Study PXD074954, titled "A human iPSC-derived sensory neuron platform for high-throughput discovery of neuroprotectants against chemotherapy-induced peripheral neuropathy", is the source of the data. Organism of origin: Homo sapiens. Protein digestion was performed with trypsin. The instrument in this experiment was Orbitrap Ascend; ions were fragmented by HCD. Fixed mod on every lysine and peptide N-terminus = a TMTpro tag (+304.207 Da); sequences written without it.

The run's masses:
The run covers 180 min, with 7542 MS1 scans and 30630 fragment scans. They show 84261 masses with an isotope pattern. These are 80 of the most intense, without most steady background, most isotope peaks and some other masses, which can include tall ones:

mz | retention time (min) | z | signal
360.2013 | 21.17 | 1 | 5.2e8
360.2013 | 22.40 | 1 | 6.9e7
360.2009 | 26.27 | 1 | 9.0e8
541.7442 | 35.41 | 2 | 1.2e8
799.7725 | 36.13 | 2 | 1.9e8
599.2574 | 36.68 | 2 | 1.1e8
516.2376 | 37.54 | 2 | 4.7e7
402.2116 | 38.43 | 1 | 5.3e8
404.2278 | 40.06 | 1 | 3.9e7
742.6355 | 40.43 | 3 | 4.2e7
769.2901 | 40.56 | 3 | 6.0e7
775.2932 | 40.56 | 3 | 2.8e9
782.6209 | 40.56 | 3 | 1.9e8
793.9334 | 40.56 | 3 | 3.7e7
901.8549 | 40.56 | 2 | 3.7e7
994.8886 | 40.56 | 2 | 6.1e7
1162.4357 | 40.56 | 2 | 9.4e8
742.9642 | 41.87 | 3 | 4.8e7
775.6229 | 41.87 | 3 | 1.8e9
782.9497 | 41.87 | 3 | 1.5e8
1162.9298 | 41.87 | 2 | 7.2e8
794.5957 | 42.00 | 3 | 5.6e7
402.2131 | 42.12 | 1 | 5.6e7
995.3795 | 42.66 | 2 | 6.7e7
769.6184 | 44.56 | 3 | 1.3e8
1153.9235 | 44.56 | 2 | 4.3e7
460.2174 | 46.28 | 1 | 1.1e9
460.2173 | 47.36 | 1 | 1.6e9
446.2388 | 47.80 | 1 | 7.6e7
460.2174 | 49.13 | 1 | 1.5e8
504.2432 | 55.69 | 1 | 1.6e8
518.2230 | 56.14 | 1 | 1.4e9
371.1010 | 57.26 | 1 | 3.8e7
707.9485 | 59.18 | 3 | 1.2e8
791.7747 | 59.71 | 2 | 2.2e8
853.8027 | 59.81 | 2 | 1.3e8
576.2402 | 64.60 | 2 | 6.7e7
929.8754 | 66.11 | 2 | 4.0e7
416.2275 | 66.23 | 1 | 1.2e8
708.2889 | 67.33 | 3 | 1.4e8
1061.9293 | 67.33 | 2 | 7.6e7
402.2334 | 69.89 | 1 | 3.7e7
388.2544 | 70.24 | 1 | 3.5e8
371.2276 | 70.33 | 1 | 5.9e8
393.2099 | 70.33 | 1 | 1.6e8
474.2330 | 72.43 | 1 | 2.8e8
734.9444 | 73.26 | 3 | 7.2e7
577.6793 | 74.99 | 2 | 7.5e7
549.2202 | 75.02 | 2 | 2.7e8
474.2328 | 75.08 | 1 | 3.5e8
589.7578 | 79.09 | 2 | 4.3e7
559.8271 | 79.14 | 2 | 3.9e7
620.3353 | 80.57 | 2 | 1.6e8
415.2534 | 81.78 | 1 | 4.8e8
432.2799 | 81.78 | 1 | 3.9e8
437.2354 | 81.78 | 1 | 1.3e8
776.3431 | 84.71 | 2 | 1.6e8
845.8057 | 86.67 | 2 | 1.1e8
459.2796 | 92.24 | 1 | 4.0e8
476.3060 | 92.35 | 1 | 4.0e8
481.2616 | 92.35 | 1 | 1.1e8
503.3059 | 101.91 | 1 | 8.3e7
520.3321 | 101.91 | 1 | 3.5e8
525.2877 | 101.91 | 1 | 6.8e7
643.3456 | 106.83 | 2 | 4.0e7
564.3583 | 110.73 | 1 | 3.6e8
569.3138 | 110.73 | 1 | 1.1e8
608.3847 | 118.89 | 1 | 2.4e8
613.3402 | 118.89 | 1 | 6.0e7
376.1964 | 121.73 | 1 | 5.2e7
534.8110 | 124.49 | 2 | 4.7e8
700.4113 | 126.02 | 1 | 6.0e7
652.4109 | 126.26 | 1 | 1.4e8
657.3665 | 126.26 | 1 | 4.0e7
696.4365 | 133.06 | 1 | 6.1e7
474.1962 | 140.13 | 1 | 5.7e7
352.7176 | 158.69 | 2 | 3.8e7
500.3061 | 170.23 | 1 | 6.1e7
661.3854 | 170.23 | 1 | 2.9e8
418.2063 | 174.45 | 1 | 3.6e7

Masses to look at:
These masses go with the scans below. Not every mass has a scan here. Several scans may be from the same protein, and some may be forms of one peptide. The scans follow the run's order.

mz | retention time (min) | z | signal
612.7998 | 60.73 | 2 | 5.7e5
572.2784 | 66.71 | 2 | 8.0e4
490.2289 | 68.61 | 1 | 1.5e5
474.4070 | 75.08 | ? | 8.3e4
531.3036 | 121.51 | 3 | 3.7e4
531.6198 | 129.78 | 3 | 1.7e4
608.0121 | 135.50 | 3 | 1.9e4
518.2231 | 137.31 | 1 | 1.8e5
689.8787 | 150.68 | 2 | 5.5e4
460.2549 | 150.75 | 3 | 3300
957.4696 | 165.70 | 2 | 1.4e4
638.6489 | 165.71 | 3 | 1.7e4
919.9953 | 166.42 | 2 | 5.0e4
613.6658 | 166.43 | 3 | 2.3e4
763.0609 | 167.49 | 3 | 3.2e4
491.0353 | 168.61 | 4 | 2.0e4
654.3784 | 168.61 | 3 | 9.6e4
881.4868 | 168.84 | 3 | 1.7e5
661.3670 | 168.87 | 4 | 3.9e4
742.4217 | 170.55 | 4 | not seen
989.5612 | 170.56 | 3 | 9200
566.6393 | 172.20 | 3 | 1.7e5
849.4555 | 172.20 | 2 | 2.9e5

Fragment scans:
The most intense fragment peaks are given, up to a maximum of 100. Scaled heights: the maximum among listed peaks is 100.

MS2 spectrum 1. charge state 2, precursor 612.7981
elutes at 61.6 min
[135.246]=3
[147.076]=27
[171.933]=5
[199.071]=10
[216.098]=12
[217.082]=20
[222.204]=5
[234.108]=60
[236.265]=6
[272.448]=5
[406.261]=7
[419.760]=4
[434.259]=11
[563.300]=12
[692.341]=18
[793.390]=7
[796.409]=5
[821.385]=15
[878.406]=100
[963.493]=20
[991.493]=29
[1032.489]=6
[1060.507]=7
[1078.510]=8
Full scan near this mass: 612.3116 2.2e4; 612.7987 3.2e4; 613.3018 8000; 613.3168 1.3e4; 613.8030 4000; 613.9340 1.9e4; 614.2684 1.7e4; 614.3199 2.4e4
Ions assigned: 147.076 (y1 +Q), 234.108 (y2 +S), 434.259 (b1 +E), 563.300 (b2 +E), 692.341 (b3 +E), 821.385 (b4 +E), 878.406 (b5 +G), 991.493 (b6 +I), 216.098 (y2-18), 217.082 (y2-17), 1060.507 (b7-18), 406.261 (a1), 793.390 (a4), 963.493 (a6)
Matches: {"EEEEGISQ": "50%", "EEEEGLSQ": "50%"}
Leucine and isoleucine cannot be told apart here.

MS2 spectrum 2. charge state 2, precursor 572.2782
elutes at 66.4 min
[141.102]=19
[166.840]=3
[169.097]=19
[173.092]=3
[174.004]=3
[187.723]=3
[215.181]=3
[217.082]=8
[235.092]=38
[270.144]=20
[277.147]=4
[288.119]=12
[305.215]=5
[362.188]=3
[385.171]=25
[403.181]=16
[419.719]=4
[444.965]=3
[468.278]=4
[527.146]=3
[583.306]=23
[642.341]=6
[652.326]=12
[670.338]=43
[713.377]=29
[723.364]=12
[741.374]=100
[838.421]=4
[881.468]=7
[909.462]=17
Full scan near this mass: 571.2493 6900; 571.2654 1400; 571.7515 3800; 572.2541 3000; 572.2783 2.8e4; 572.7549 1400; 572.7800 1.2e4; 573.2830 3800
Ions assigned: 235.092 (y2 +TD), 403.181 (y4 +PA), 468.278 (b1 +Y), 583.306 (b2 +D), 670.338 (b3 +S), 741.374 (b4 +A), 838.421 (b5 +P), 909.462 (b6 +A), 217.082 (y2-18), 288.119 (y3-18), 385.171 (y4-18), 652.326 (b3-18), 723.364 (b4-18), 642.341 (a3), 713.377 (a4), 881.468 (a6), 141.102 (internal AP-28), 169.097 (internal AP), 173.092 (internal AT), 270.144 (internal PAT), 305.215 (intact tag)
Matches: {"YDSAPATD": "99%"}

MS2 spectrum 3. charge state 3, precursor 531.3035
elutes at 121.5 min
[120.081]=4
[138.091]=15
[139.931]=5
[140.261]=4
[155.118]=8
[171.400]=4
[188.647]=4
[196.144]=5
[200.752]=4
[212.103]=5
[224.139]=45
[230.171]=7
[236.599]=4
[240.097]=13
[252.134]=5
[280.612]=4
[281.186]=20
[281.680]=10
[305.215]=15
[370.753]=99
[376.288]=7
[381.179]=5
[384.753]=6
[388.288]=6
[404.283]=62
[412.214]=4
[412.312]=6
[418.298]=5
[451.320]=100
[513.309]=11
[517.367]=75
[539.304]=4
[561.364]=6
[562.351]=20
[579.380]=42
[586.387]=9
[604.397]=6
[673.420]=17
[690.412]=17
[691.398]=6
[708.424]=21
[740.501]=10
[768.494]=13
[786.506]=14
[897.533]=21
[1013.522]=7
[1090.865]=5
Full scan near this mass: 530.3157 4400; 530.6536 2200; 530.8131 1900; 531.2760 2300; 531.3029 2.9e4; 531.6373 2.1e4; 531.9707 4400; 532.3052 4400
Ions assigned: 451.320 (y1 +K), 579.380 (y2 +Q), 708.424 (y3 +E), 404.283 (b1 +V), 517.367 (b2 +I), 604.397 (b3 +S), 1013.522 (b6 +S[+79.9663]IE), 561.364 (y2-18), 562.351 (y2-17), 281.680 (y2-17^2), 690.412 (y3-18), 691.398 (y3-17), 586.387 (b3-18), 673.420 (b4-98), 786.506 (b5-98), 376.288 (a1), 305.215 (intact tag)
Matches: {"VISS[+79.9663]IEQK": "45%", "VLSS[+79.9663]IEQK": "45%"}
Leucine and isoleucine cannot be told apart here.

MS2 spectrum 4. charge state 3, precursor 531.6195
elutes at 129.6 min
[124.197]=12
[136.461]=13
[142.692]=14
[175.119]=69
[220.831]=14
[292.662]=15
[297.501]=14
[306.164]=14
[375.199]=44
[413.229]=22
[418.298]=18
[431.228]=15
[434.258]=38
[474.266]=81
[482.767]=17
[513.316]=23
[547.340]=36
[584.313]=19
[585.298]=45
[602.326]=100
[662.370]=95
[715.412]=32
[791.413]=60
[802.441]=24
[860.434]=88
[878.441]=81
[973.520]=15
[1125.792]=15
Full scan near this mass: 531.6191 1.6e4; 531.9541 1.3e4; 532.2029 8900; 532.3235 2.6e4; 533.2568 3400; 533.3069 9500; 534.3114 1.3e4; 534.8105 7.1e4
Ions assigned: 175.119 (y1 +R), 375.199 (y3 +AE), 474.266 (y4 +V), 602.326 (y5 +Q), 715.412 (y6 +L), 802.441 (y7 +S), 434.258 (b1 +E), 547.340 (b2 +L), 662.370 (b3 +D), 791.413 (b4 +E), 878.441 (b5 +S), 584.313 (y5-18), 585.298 (y5-17), 292.662 (y5-18^2), 860.434 (b5-18), 973.520 (b6-18)
Matches: {"ELDESLQVAER": "99%"}

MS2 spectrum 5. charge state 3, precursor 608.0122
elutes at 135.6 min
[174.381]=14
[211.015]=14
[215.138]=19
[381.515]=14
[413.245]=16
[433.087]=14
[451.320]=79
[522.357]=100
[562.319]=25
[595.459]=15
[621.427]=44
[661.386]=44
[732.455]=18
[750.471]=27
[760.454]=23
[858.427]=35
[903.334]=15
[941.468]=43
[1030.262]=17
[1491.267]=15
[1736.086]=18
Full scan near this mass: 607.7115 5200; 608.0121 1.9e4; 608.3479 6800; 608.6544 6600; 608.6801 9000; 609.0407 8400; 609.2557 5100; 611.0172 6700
Ions assigned: 451.320 (y1 +K), 522.357 (y2 +A), 621.427 (y3 +V), 750.471 (y4 +E), 858.427 (b5), 732.455 (y4-18), 562.319 (b3-98), 661.386 (b4-98), 760.454 (b5-98), 941.468 (b6-18), 215.138 (internal TL)
Matches: {"TSS[+79.9663]VVTLEVAK": "50%", "TS[+79.9663]SVVTLEVAK": "35%", "T[+79.9663]SSVVTLEVAK": "15%"}
Same sequence; the site is what is uncertain.

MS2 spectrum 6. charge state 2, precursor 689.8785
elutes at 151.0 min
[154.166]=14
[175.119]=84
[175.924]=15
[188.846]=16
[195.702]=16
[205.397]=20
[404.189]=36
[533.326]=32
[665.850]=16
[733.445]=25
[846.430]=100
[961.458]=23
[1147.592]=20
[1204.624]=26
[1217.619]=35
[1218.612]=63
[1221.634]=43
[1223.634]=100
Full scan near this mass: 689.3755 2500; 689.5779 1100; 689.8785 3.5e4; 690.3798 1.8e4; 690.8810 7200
Ions assigned: 175.119 (y1 +R), 404.189 (y3 +ND), 846.430 (y7), 961.458 (y8 +D), 533.326 (b2 +ID), 733.445 (b4 +SL)
Matches: {"IDSLLENDR": "90%"}

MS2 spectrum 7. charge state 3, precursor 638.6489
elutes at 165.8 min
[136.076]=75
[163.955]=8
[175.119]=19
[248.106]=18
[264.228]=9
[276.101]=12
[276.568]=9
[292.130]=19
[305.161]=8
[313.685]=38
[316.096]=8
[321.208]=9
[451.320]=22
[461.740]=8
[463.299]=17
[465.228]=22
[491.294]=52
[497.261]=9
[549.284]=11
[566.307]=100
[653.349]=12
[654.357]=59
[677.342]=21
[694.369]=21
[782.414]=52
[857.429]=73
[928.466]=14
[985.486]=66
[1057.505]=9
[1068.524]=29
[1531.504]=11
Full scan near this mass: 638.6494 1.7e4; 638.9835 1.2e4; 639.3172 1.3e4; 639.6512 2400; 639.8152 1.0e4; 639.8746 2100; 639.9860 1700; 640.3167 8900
Ions assigned: 175.119 (y1 +R), 566.307 (y4 +PFF), 694.369 (y5 +Q), 857.429 (y6 +Y), 928.466 (y7 +A), 985.486 (y8 +G), 491.294 (b1 +W), 654.357 (b2 +Y), 782.414 (b3 +Q), 1057.505 (b6 +M[+15.9949]GA), 305.161 (y2-17), 549.284 (y4-17), 677.342 (y5-17), 1068.524 (y9-64), 463.299 (a1), 248.106 (internal QM[+15.9949]-28), 276.101 (internal QM[+15.9949]), 292.130 (internal YQ), 136.076 (Imm-Y)
Matches: {"WYQM[+15.9949]GAYQPFFR": "99%"}

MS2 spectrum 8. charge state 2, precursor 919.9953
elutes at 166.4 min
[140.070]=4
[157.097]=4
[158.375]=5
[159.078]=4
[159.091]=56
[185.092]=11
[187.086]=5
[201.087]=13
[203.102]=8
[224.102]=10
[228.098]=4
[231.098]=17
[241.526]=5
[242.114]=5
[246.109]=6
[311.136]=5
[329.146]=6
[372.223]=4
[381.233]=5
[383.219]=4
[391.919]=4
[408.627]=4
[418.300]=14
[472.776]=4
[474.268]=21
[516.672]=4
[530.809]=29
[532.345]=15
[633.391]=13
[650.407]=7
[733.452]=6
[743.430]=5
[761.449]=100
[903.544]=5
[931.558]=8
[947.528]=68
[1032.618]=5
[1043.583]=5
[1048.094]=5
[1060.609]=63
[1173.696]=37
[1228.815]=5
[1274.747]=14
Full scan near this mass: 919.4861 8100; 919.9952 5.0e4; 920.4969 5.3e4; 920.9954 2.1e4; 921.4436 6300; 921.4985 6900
Ions assigned: 418.300 (b1 +I), 532.345 (b2 +N), 633.391 (b3 +T), 761.449 (b4 +Q), 947.528 (b5 +W), 1060.609 (b6 +L), 1173.696 (b7 +L), 1274.747 (b8 +T), 201.087 (y2-18), 1043.583 (b6-17), 733.452 (a4), 1032.618 (a6), 159.078 (internal GT), 185.092 (internal TT-18), 203.102 (internal TT), 228.098 (internal TSG-18), 231.098 (internal TE), 246.109 (internal TSG), 159.091 (Imm-W)
Matches: {"INTQWLLTSGTTEA": "99%"}

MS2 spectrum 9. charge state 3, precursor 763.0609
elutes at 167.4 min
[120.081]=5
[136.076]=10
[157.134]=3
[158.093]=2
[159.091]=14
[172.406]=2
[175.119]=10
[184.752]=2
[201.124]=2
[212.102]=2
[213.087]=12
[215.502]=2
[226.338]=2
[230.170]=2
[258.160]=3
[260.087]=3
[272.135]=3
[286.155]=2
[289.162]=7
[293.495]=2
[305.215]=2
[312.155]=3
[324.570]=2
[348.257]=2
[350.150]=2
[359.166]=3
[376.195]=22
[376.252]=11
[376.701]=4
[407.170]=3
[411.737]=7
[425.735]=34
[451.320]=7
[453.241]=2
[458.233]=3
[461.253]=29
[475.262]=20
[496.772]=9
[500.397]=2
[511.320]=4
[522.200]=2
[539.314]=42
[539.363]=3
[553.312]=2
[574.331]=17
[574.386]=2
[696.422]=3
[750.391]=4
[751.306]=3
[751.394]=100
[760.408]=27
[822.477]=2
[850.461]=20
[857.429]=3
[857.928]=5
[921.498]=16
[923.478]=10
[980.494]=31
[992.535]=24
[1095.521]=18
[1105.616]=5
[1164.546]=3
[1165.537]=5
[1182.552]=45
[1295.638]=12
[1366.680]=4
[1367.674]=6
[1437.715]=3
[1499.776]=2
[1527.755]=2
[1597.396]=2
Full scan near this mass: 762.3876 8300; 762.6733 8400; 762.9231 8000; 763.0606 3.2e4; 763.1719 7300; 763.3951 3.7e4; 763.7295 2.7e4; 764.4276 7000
Ions assigned: 175.119 (y1 +R), 289.162 (y2 +N), 376.195 (y3 +S), 475.262 (y4 +V), 574.331 (y5 +V), 760.408 (y6 +W), 923.478 (y7 +Y), 980.494 (y8 +G), 1095.521 (y9 +D), 1182.552 (y10 +S), 1295.638 (y11 +L), 1366.680 (y12 +A), 1437.715 (y13 +A), 376.252 (b1 +A), 539.314 (b2 +Y), 751.394 (b4 +PD), 850.461 (b5 +V), 921.498 (b6 +A), 992.535 (b7 +A), 1105.616 (b8 +L), 1527.755 (b12), 158.093 (y1-17), 272.135 (y2-17), 359.166 (y3-17), 458.233 (y4-17), 1164.546 (y10-18), 348.257 (a1), 511.320 (a2), 1499.776 (a12), 201.124 (internal LS), 213.087 (internal PD), 258.160 (internal WV-28), 260.087 (internal SDG), 286.155 (internal WV), 312.155 (internal PDV), 350.150 (internal YW), 407.170 (internal GYW), 522.200 (internal DGYW), 136.076 (Imm-Y), 159.091 (Imm-W), 305.215 (intact tag), 1367.674 (y12 isotope)
Matches: {"AYPDVAALSDGYWVVSNR": "99%"}

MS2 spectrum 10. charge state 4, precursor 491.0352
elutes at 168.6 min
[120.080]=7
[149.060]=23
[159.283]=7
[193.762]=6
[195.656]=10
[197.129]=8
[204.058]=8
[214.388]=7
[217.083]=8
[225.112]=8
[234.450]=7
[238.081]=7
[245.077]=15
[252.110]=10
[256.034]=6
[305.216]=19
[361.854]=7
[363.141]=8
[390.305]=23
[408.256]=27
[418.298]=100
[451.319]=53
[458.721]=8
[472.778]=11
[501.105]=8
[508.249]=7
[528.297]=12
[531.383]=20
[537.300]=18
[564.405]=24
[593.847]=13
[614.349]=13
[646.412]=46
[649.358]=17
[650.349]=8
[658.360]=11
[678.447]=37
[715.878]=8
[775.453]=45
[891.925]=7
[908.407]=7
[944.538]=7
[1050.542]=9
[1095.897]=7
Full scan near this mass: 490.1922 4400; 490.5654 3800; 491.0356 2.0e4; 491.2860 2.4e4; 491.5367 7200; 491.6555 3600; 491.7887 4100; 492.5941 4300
Ions assigned: 451.319 (y1 +K), 564.405 (y2 +I), 678.447 (y3 +N), 408.256 (y4^2 +H), 472.778 (y5^2 +E), 537.300 (y6^2 +E), 593.847 (y7^2 +I), 658.360 (y8^2 +E), 715.878 (y9^2 +D), 418.298 (b1 +I), 531.383 (b2 +L), 646.412 (b3 +D), 775.453 (b4 +E), 528.297 (y6-18^2), 649.358 (y8-18^2), 390.305 (a1), 217.083 (internal DE-28), 245.077 (internal DE), 252.110 (internal HN), 305.216 (intact tag)
Matches: {"ILDEIEEHNIK": "99%"}

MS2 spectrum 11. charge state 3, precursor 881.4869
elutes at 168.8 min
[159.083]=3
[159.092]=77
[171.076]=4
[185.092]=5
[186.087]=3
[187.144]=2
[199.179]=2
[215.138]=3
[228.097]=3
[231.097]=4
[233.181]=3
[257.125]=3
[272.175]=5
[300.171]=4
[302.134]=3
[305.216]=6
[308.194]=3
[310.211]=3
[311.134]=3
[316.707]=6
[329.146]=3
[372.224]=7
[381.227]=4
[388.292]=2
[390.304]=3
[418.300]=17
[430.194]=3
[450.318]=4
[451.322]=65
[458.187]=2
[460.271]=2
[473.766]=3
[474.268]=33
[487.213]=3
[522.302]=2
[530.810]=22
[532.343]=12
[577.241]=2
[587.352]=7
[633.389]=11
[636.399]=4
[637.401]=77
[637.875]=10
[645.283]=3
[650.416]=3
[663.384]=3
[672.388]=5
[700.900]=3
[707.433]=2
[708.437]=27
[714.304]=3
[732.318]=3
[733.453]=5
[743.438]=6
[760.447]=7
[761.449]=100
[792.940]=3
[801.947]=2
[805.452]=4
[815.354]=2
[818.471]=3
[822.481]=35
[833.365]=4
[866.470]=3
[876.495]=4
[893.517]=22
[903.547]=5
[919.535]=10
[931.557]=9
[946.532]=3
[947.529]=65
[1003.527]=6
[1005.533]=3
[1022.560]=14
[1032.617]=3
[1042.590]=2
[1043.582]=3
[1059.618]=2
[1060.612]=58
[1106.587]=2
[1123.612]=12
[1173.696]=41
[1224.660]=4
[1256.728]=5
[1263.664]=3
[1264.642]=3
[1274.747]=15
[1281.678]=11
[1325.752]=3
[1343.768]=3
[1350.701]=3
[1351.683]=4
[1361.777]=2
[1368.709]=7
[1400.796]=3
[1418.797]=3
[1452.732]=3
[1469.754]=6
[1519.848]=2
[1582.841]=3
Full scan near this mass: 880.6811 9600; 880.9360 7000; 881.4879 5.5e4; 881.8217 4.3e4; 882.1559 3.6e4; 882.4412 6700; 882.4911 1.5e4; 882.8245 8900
Relative to scan 8, this peptide measures about 803.46 Da heavier. Shared peaks include that scan's b1, b2, b3, b4, b5, b6, b7 and b8.
Ions assigned: 451.322 (y1 +K), 637.401 (y2 +W), 708.437 (y3 +A), 822.481 (y4 +N), 893.517 (y5 +A), 1022.560 (y6 +E), 1123.612 (y7 +T), 1224.660 (y8 +T), 1281.678 (y9 +G), 1368.709 (y10 +S), 1469.754 (y11 +T), 1582.841 (y12 +L), 1005.533 (y15^2 +QWL), 418.300 (b1 +I), 532.343 (b2 +N), 633.389 (b3 +T), 761.449 (b4 +Q), 947.529 (b5 +W), 1060.612 (b6 +L), 1173.696 (b7 +L), 1274.747 (b8 +T), 1361.777 (b9 +S), 1418.797 (b10 +G), 1519.848 (b11 +T), 805.452 (y4-17), 876.495 (y5-17), 1106.587 (y7-17), 1263.664 (y9-18), 1264.642 (y9-17), 1350.701 (y10-18), 1351.683 (y10-17), 1452.732 (y11-17), 743.438 (b4-18), 1043.582 (b6-17), 1256.728 (b8-18), 1343.768 (b9-18), 1400.796 (b10-18), 390.304 (a1), 733.453 (a4), 919.535 (a5), 1032.617 (a6), 186.087 (internal AN), 187.144 (internal LT-28), 215.138 (internal LT), 231.097 (internal TE), 257.125 (internal ANA), 272.175 (internal WL-28), 300.171 (internal WL), 302.134 (internal TEA), 159.092 (Imm-W), 305.216 (intact tag)
Matches: {"INTQWLLTSGTTEANAWK": "99%"}

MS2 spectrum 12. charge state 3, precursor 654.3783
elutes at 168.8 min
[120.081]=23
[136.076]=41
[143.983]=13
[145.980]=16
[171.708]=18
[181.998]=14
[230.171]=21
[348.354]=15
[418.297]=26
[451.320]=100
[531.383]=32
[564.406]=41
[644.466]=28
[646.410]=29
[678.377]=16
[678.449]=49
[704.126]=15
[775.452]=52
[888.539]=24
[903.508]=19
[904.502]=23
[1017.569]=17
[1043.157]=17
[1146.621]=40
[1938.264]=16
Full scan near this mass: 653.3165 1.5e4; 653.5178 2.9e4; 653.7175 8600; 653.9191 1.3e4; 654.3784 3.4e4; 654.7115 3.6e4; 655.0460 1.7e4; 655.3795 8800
The same neutral mass as scan 10, in a different charge state and at about the same time. Shared peaks include that scan's b1, b2, b3, b4, y1, y2 and y3.
Ions assigned: 451.320 (y1 +K), 564.406 (y2 +I), 678.449 (y3 +N), 418.297 (b1 +I), 531.383 (b2 +L), 646.410 (b3 +D), 775.452 (b4 +E), 888.539 (b5 +I), 1017.569 (b6 +E), 1146.621 (b7 +E)
Matches: {"ILDEIEEHNIK": "99%"}

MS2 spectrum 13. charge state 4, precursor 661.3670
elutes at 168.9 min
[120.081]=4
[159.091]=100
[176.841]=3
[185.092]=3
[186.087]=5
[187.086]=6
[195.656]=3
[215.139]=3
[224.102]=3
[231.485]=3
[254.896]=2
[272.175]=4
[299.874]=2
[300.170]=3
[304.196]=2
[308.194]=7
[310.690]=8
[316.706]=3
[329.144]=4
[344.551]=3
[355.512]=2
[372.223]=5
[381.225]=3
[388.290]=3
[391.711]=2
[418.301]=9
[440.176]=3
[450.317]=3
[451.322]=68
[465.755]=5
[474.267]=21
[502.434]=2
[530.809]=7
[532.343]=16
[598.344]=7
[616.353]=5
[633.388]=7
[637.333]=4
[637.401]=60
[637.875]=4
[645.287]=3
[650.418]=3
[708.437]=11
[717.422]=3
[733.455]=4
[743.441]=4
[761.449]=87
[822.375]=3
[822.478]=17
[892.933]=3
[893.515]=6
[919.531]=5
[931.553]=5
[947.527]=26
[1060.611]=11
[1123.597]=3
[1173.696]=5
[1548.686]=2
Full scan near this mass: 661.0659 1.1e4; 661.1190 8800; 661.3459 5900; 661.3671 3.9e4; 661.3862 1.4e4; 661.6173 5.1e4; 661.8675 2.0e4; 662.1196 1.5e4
Same neutral mass as scan 11, in a different charge state and at about the same time. Recurring here: scan 11's b6, b7, y1, y2, y3, y4, y5 and y7.
Ions assigned: 451.322 (y1 +K), 637.401 (y2 +W), 708.437 (y3 +A), 822.478 (y4 +N), 893.515 (y5 +A), 1123.597 (y7 +TE), 418.301 (b1 +I), 532.343 (b2 +N), 633.388 (b3 +T), 761.449 (b4 +Q), 947.527 (b5 +W), 1060.611 (b6 +L), 1173.696 (b7 +L), 310.690 (y2-17^2), 743.441 (b4-18), 733.455 (a4), 919.531 (a5), 186.087 (internal AN), 215.139 (internal LT), 272.175 (internal WL-28), 300.170 (internal WL), 159.091 (Imm-W)
Matches: {"INTQWLLTSGTTEANAWK": "99%"}

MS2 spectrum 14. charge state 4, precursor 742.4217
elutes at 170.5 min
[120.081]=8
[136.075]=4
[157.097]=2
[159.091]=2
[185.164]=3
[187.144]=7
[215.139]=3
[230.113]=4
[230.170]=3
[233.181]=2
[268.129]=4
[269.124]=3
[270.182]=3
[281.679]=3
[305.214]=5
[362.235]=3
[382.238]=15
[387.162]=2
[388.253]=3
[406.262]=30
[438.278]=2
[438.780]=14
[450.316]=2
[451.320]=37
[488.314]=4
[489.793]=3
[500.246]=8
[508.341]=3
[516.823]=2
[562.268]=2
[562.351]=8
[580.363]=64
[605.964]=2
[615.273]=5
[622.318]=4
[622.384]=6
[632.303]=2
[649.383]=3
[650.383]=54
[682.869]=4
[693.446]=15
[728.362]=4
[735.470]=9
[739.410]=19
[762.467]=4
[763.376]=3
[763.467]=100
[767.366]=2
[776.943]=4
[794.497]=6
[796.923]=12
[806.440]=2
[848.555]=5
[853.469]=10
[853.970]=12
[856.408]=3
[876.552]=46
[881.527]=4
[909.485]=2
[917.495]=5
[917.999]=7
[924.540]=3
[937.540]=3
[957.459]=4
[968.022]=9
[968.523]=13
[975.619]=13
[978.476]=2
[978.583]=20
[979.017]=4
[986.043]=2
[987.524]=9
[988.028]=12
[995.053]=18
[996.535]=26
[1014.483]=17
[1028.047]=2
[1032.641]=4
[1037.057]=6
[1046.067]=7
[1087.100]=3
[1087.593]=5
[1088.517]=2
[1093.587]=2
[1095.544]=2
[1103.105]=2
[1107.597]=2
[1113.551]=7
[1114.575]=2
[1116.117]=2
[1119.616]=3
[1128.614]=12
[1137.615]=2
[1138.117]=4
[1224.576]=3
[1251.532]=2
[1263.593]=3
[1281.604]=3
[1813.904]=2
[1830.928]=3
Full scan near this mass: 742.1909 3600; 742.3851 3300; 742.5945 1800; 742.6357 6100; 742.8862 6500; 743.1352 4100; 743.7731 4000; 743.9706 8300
Ions assigned: 451.320 (y1 +K), 580.363 (y2 +E), 693.446 (y3 +I), 794.497 (y4 +T), 881.527 (y5 +S), 978.583 (y6 +P), 489.793 (y6^2), 682.869 (y9^2 +RDD), 739.410 (y10^2 +L), 796.923 (y11^2 +D), 853.469 (y12^2 +I), 917.495 (y13^2 +Q), 968.022 (y14^2 +T), 996.535 (y15^2 +G), 1046.067 (y16^2 +V), 406.262 (b1 +T), 650.383 (b3 +PF), 763.467 (b4 +L), 876.552 (b5 +L), 975.619 (b6 +V), 1032.641 (b7 +G), 937.540 (b14^2), 995.053 (b15^2 +D), 1087.100 (b17^2 +PS), 1137.615 (b18^2 +T), 562.351 (y2-18), 281.679 (y2-18^2), 987.524 (y15-18^2), 988.028 (y15-17^2), 1037.057 (y16-18^2), 986.043 (b15-18^2), 1128.614 (b18-18^2), 622.384 (a3), 735.470 (a4), 848.555 (a5), 157.097 (internal VG), 187.144 (internal TI-28), 215.139 (internal TI), 230.113 (internal TQ), 270.182 (internal LVG), 387.162 (internal RDD), 500.246 (internal DLRD), 120.081 (Imm-F), 305.214 (intact tag), 853.970 (y12^2 isotope), 917.999 (y13^2 isotope), 968.523 (y14^2 isotope), 1087.593 (b17^2 isotope), 1138.117 (b18^2 isotope)
Matches: {"TPFLLVGTQIDLRDDPSTIEK": "99%"}

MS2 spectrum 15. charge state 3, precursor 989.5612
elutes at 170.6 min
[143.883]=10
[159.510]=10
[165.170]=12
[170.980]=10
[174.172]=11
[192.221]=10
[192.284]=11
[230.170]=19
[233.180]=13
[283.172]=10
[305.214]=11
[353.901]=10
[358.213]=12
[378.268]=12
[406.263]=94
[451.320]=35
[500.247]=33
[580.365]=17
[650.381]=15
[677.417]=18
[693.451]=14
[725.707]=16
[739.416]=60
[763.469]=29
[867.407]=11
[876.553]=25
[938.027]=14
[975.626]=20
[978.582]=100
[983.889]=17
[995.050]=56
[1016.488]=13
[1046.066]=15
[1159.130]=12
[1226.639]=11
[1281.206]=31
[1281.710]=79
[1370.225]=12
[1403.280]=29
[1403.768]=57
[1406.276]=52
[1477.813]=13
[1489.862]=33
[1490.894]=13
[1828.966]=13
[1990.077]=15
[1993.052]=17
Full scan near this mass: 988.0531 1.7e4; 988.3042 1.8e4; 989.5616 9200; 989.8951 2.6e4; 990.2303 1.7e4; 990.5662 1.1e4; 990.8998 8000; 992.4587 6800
The same neutral mass as scan 14, at another charge and at about the same time. Recurring here: that scan's b6, b15^2, y1, y2, y3, y6, y10^2 and y16^2.
Ions assigned: 451.320 (y1 +K), 580.365 (y2 +E), 693.451 (y3 +I), 978.582 (y6 +PST), 1477.813 (y10), 739.416 (y10^2), 1046.066 (y16^2), 1281.206 (y20^2), 406.263 (b1 +T), 650.381 (b3 +PF), 763.469 (b4 +L), 876.553 (b5 +L), 975.626 (b6 +V), 1489.862 (b11), 995.050 (b15^2), 378.268 (a1), 983.889 (precursor-17^3), 358.213 (internal PFL), 500.247 (internal DLRD), 305.214 (intact tag), 1281.710 (y20^2 isotope)
Matches: {"TPFLLVGTQIDLRDDPSTIEK": "99%"}

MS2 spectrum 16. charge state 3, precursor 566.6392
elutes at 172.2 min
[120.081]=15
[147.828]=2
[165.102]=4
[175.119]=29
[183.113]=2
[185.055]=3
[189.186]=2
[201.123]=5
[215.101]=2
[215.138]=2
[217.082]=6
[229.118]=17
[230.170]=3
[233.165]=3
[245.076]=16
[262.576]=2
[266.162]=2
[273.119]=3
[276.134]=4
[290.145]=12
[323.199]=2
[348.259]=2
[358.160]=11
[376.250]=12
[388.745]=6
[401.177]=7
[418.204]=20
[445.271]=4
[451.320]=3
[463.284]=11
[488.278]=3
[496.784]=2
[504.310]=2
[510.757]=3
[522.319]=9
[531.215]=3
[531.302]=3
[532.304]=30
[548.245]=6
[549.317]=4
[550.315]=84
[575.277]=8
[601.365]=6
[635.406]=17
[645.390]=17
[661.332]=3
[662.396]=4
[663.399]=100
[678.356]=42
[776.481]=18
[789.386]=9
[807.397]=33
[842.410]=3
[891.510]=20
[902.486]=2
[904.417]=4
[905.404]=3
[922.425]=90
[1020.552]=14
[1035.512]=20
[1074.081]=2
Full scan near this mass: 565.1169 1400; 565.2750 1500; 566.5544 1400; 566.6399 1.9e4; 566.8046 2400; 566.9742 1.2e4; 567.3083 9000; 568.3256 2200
Ions assigned: 175.119 (y1 +R), 290.145 (y2 +D), 418.204 (y3 +Q), 678.356 (y5 +LF), 807.397 (y6 +E), 922.425 (y7 +D), 1035.512 (y8 +I), 376.250 (b1 +A), 463.284 (b2 +S), 550.315 (b3 +S), 663.399 (b4 +I), 776.481 (b5 +I), 891.510 (b6 +D), 1020.552 (b7 +E), 273.119 (y2-17), 401.177 (y3-17), 548.245 (y4-17), 661.332 (y5-17), 789.386 (y6-18), 904.417 (y7-18), 905.404 (y7-17), 445.271 (b2-18), 532.304 (b3-18), 645.390 (b4-18), 348.259 (a1), 522.319 (a3), 635.406 (a4), 183.113 (internal SI-18), 201.123 (internal SI), 217.082 (internal DE-28), 229.118 (internal ID), 245.076 (internal DE), 276.134 (internal FQ), 358.160 (internal IDE), 120.081 (Imm-F)
Matches: {"ASSIIDELFQDR": "99%"}

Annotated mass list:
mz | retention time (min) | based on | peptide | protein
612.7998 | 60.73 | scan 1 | EEEEGISQ (I or L uncertain) | SCAF1 (or a close relative)
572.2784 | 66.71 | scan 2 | YDSAPATD | Streptavidin (P22629) of Streptomyces avidinii, a contaminant
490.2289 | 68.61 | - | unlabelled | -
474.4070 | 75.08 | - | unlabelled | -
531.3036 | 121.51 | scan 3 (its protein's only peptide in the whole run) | VISS[+79.9663]IEQK (I or L uncertain) | YWHAH (or a close relative) (rests on one peptide)
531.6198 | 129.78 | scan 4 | ELDESLQVAER | CLU
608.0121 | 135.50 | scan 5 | TSS[+79.9663]VVTLEVAK (site uncertain) | AFDN
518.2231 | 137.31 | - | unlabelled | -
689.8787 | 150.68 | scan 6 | IDSLLENDR | CLU
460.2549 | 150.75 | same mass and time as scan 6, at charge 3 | IDSLLENDR | CLU
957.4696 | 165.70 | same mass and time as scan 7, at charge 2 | WYQM[+15.9949]GAYQPFFR | GANAB
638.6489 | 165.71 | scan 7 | WYQM[+15.9949]GAYQPFFR | GANAB
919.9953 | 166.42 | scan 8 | INTQWLLTSGTTEA | Streptavidin (P22629) of Streptomyces avidinii, a contaminant
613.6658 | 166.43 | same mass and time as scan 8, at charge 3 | INTQWLLTSGTTEA | Streptavidin (P22629) of Streptomyces avidinii, a contaminant
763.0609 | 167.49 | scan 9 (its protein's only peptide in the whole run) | AYPDVAALSDGYWVVSNR | TPP1 (rests on one peptide)
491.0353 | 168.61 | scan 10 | ILDEIEEHNIK | SEPTIN2
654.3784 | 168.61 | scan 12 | ILDEIEEHNIK | SEPTIN2
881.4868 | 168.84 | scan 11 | INTQWLLTSGTTEANAWK | Streptavidin (P22629) of Streptomyces avidinii, a contaminant
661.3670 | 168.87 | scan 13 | INTQWLLTSGTTEANAWK | Streptavidin (P22629) of Streptomyces avidinii, a contaminant
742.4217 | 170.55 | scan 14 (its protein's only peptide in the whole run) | TPFLLVGTQIDLRDDPSTIEK | CDC42 (rests on one peptide)
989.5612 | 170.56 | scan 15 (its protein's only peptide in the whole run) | TPFLLVGTQIDLRDDPSTIEK | CDC42 (rests on one peptide)
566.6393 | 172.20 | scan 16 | ASSIIDELFQDR | CLU
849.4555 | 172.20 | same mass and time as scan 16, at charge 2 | ASSIIDELFQDR | CLU

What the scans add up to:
- Scans 2, 8, 11 and 13: 3 peptides of Streptavidin (P22629, Streptomyces avidinii), a common contaminant. These scans cover residues 84-91 and 128-145 of its 183 residues.
- Scans 4, 6 and 16: 3 peptides of Clusterin (CLU, P10909). These scans cover residues 159-167, 183-194 and 326-336 of its 449 residues.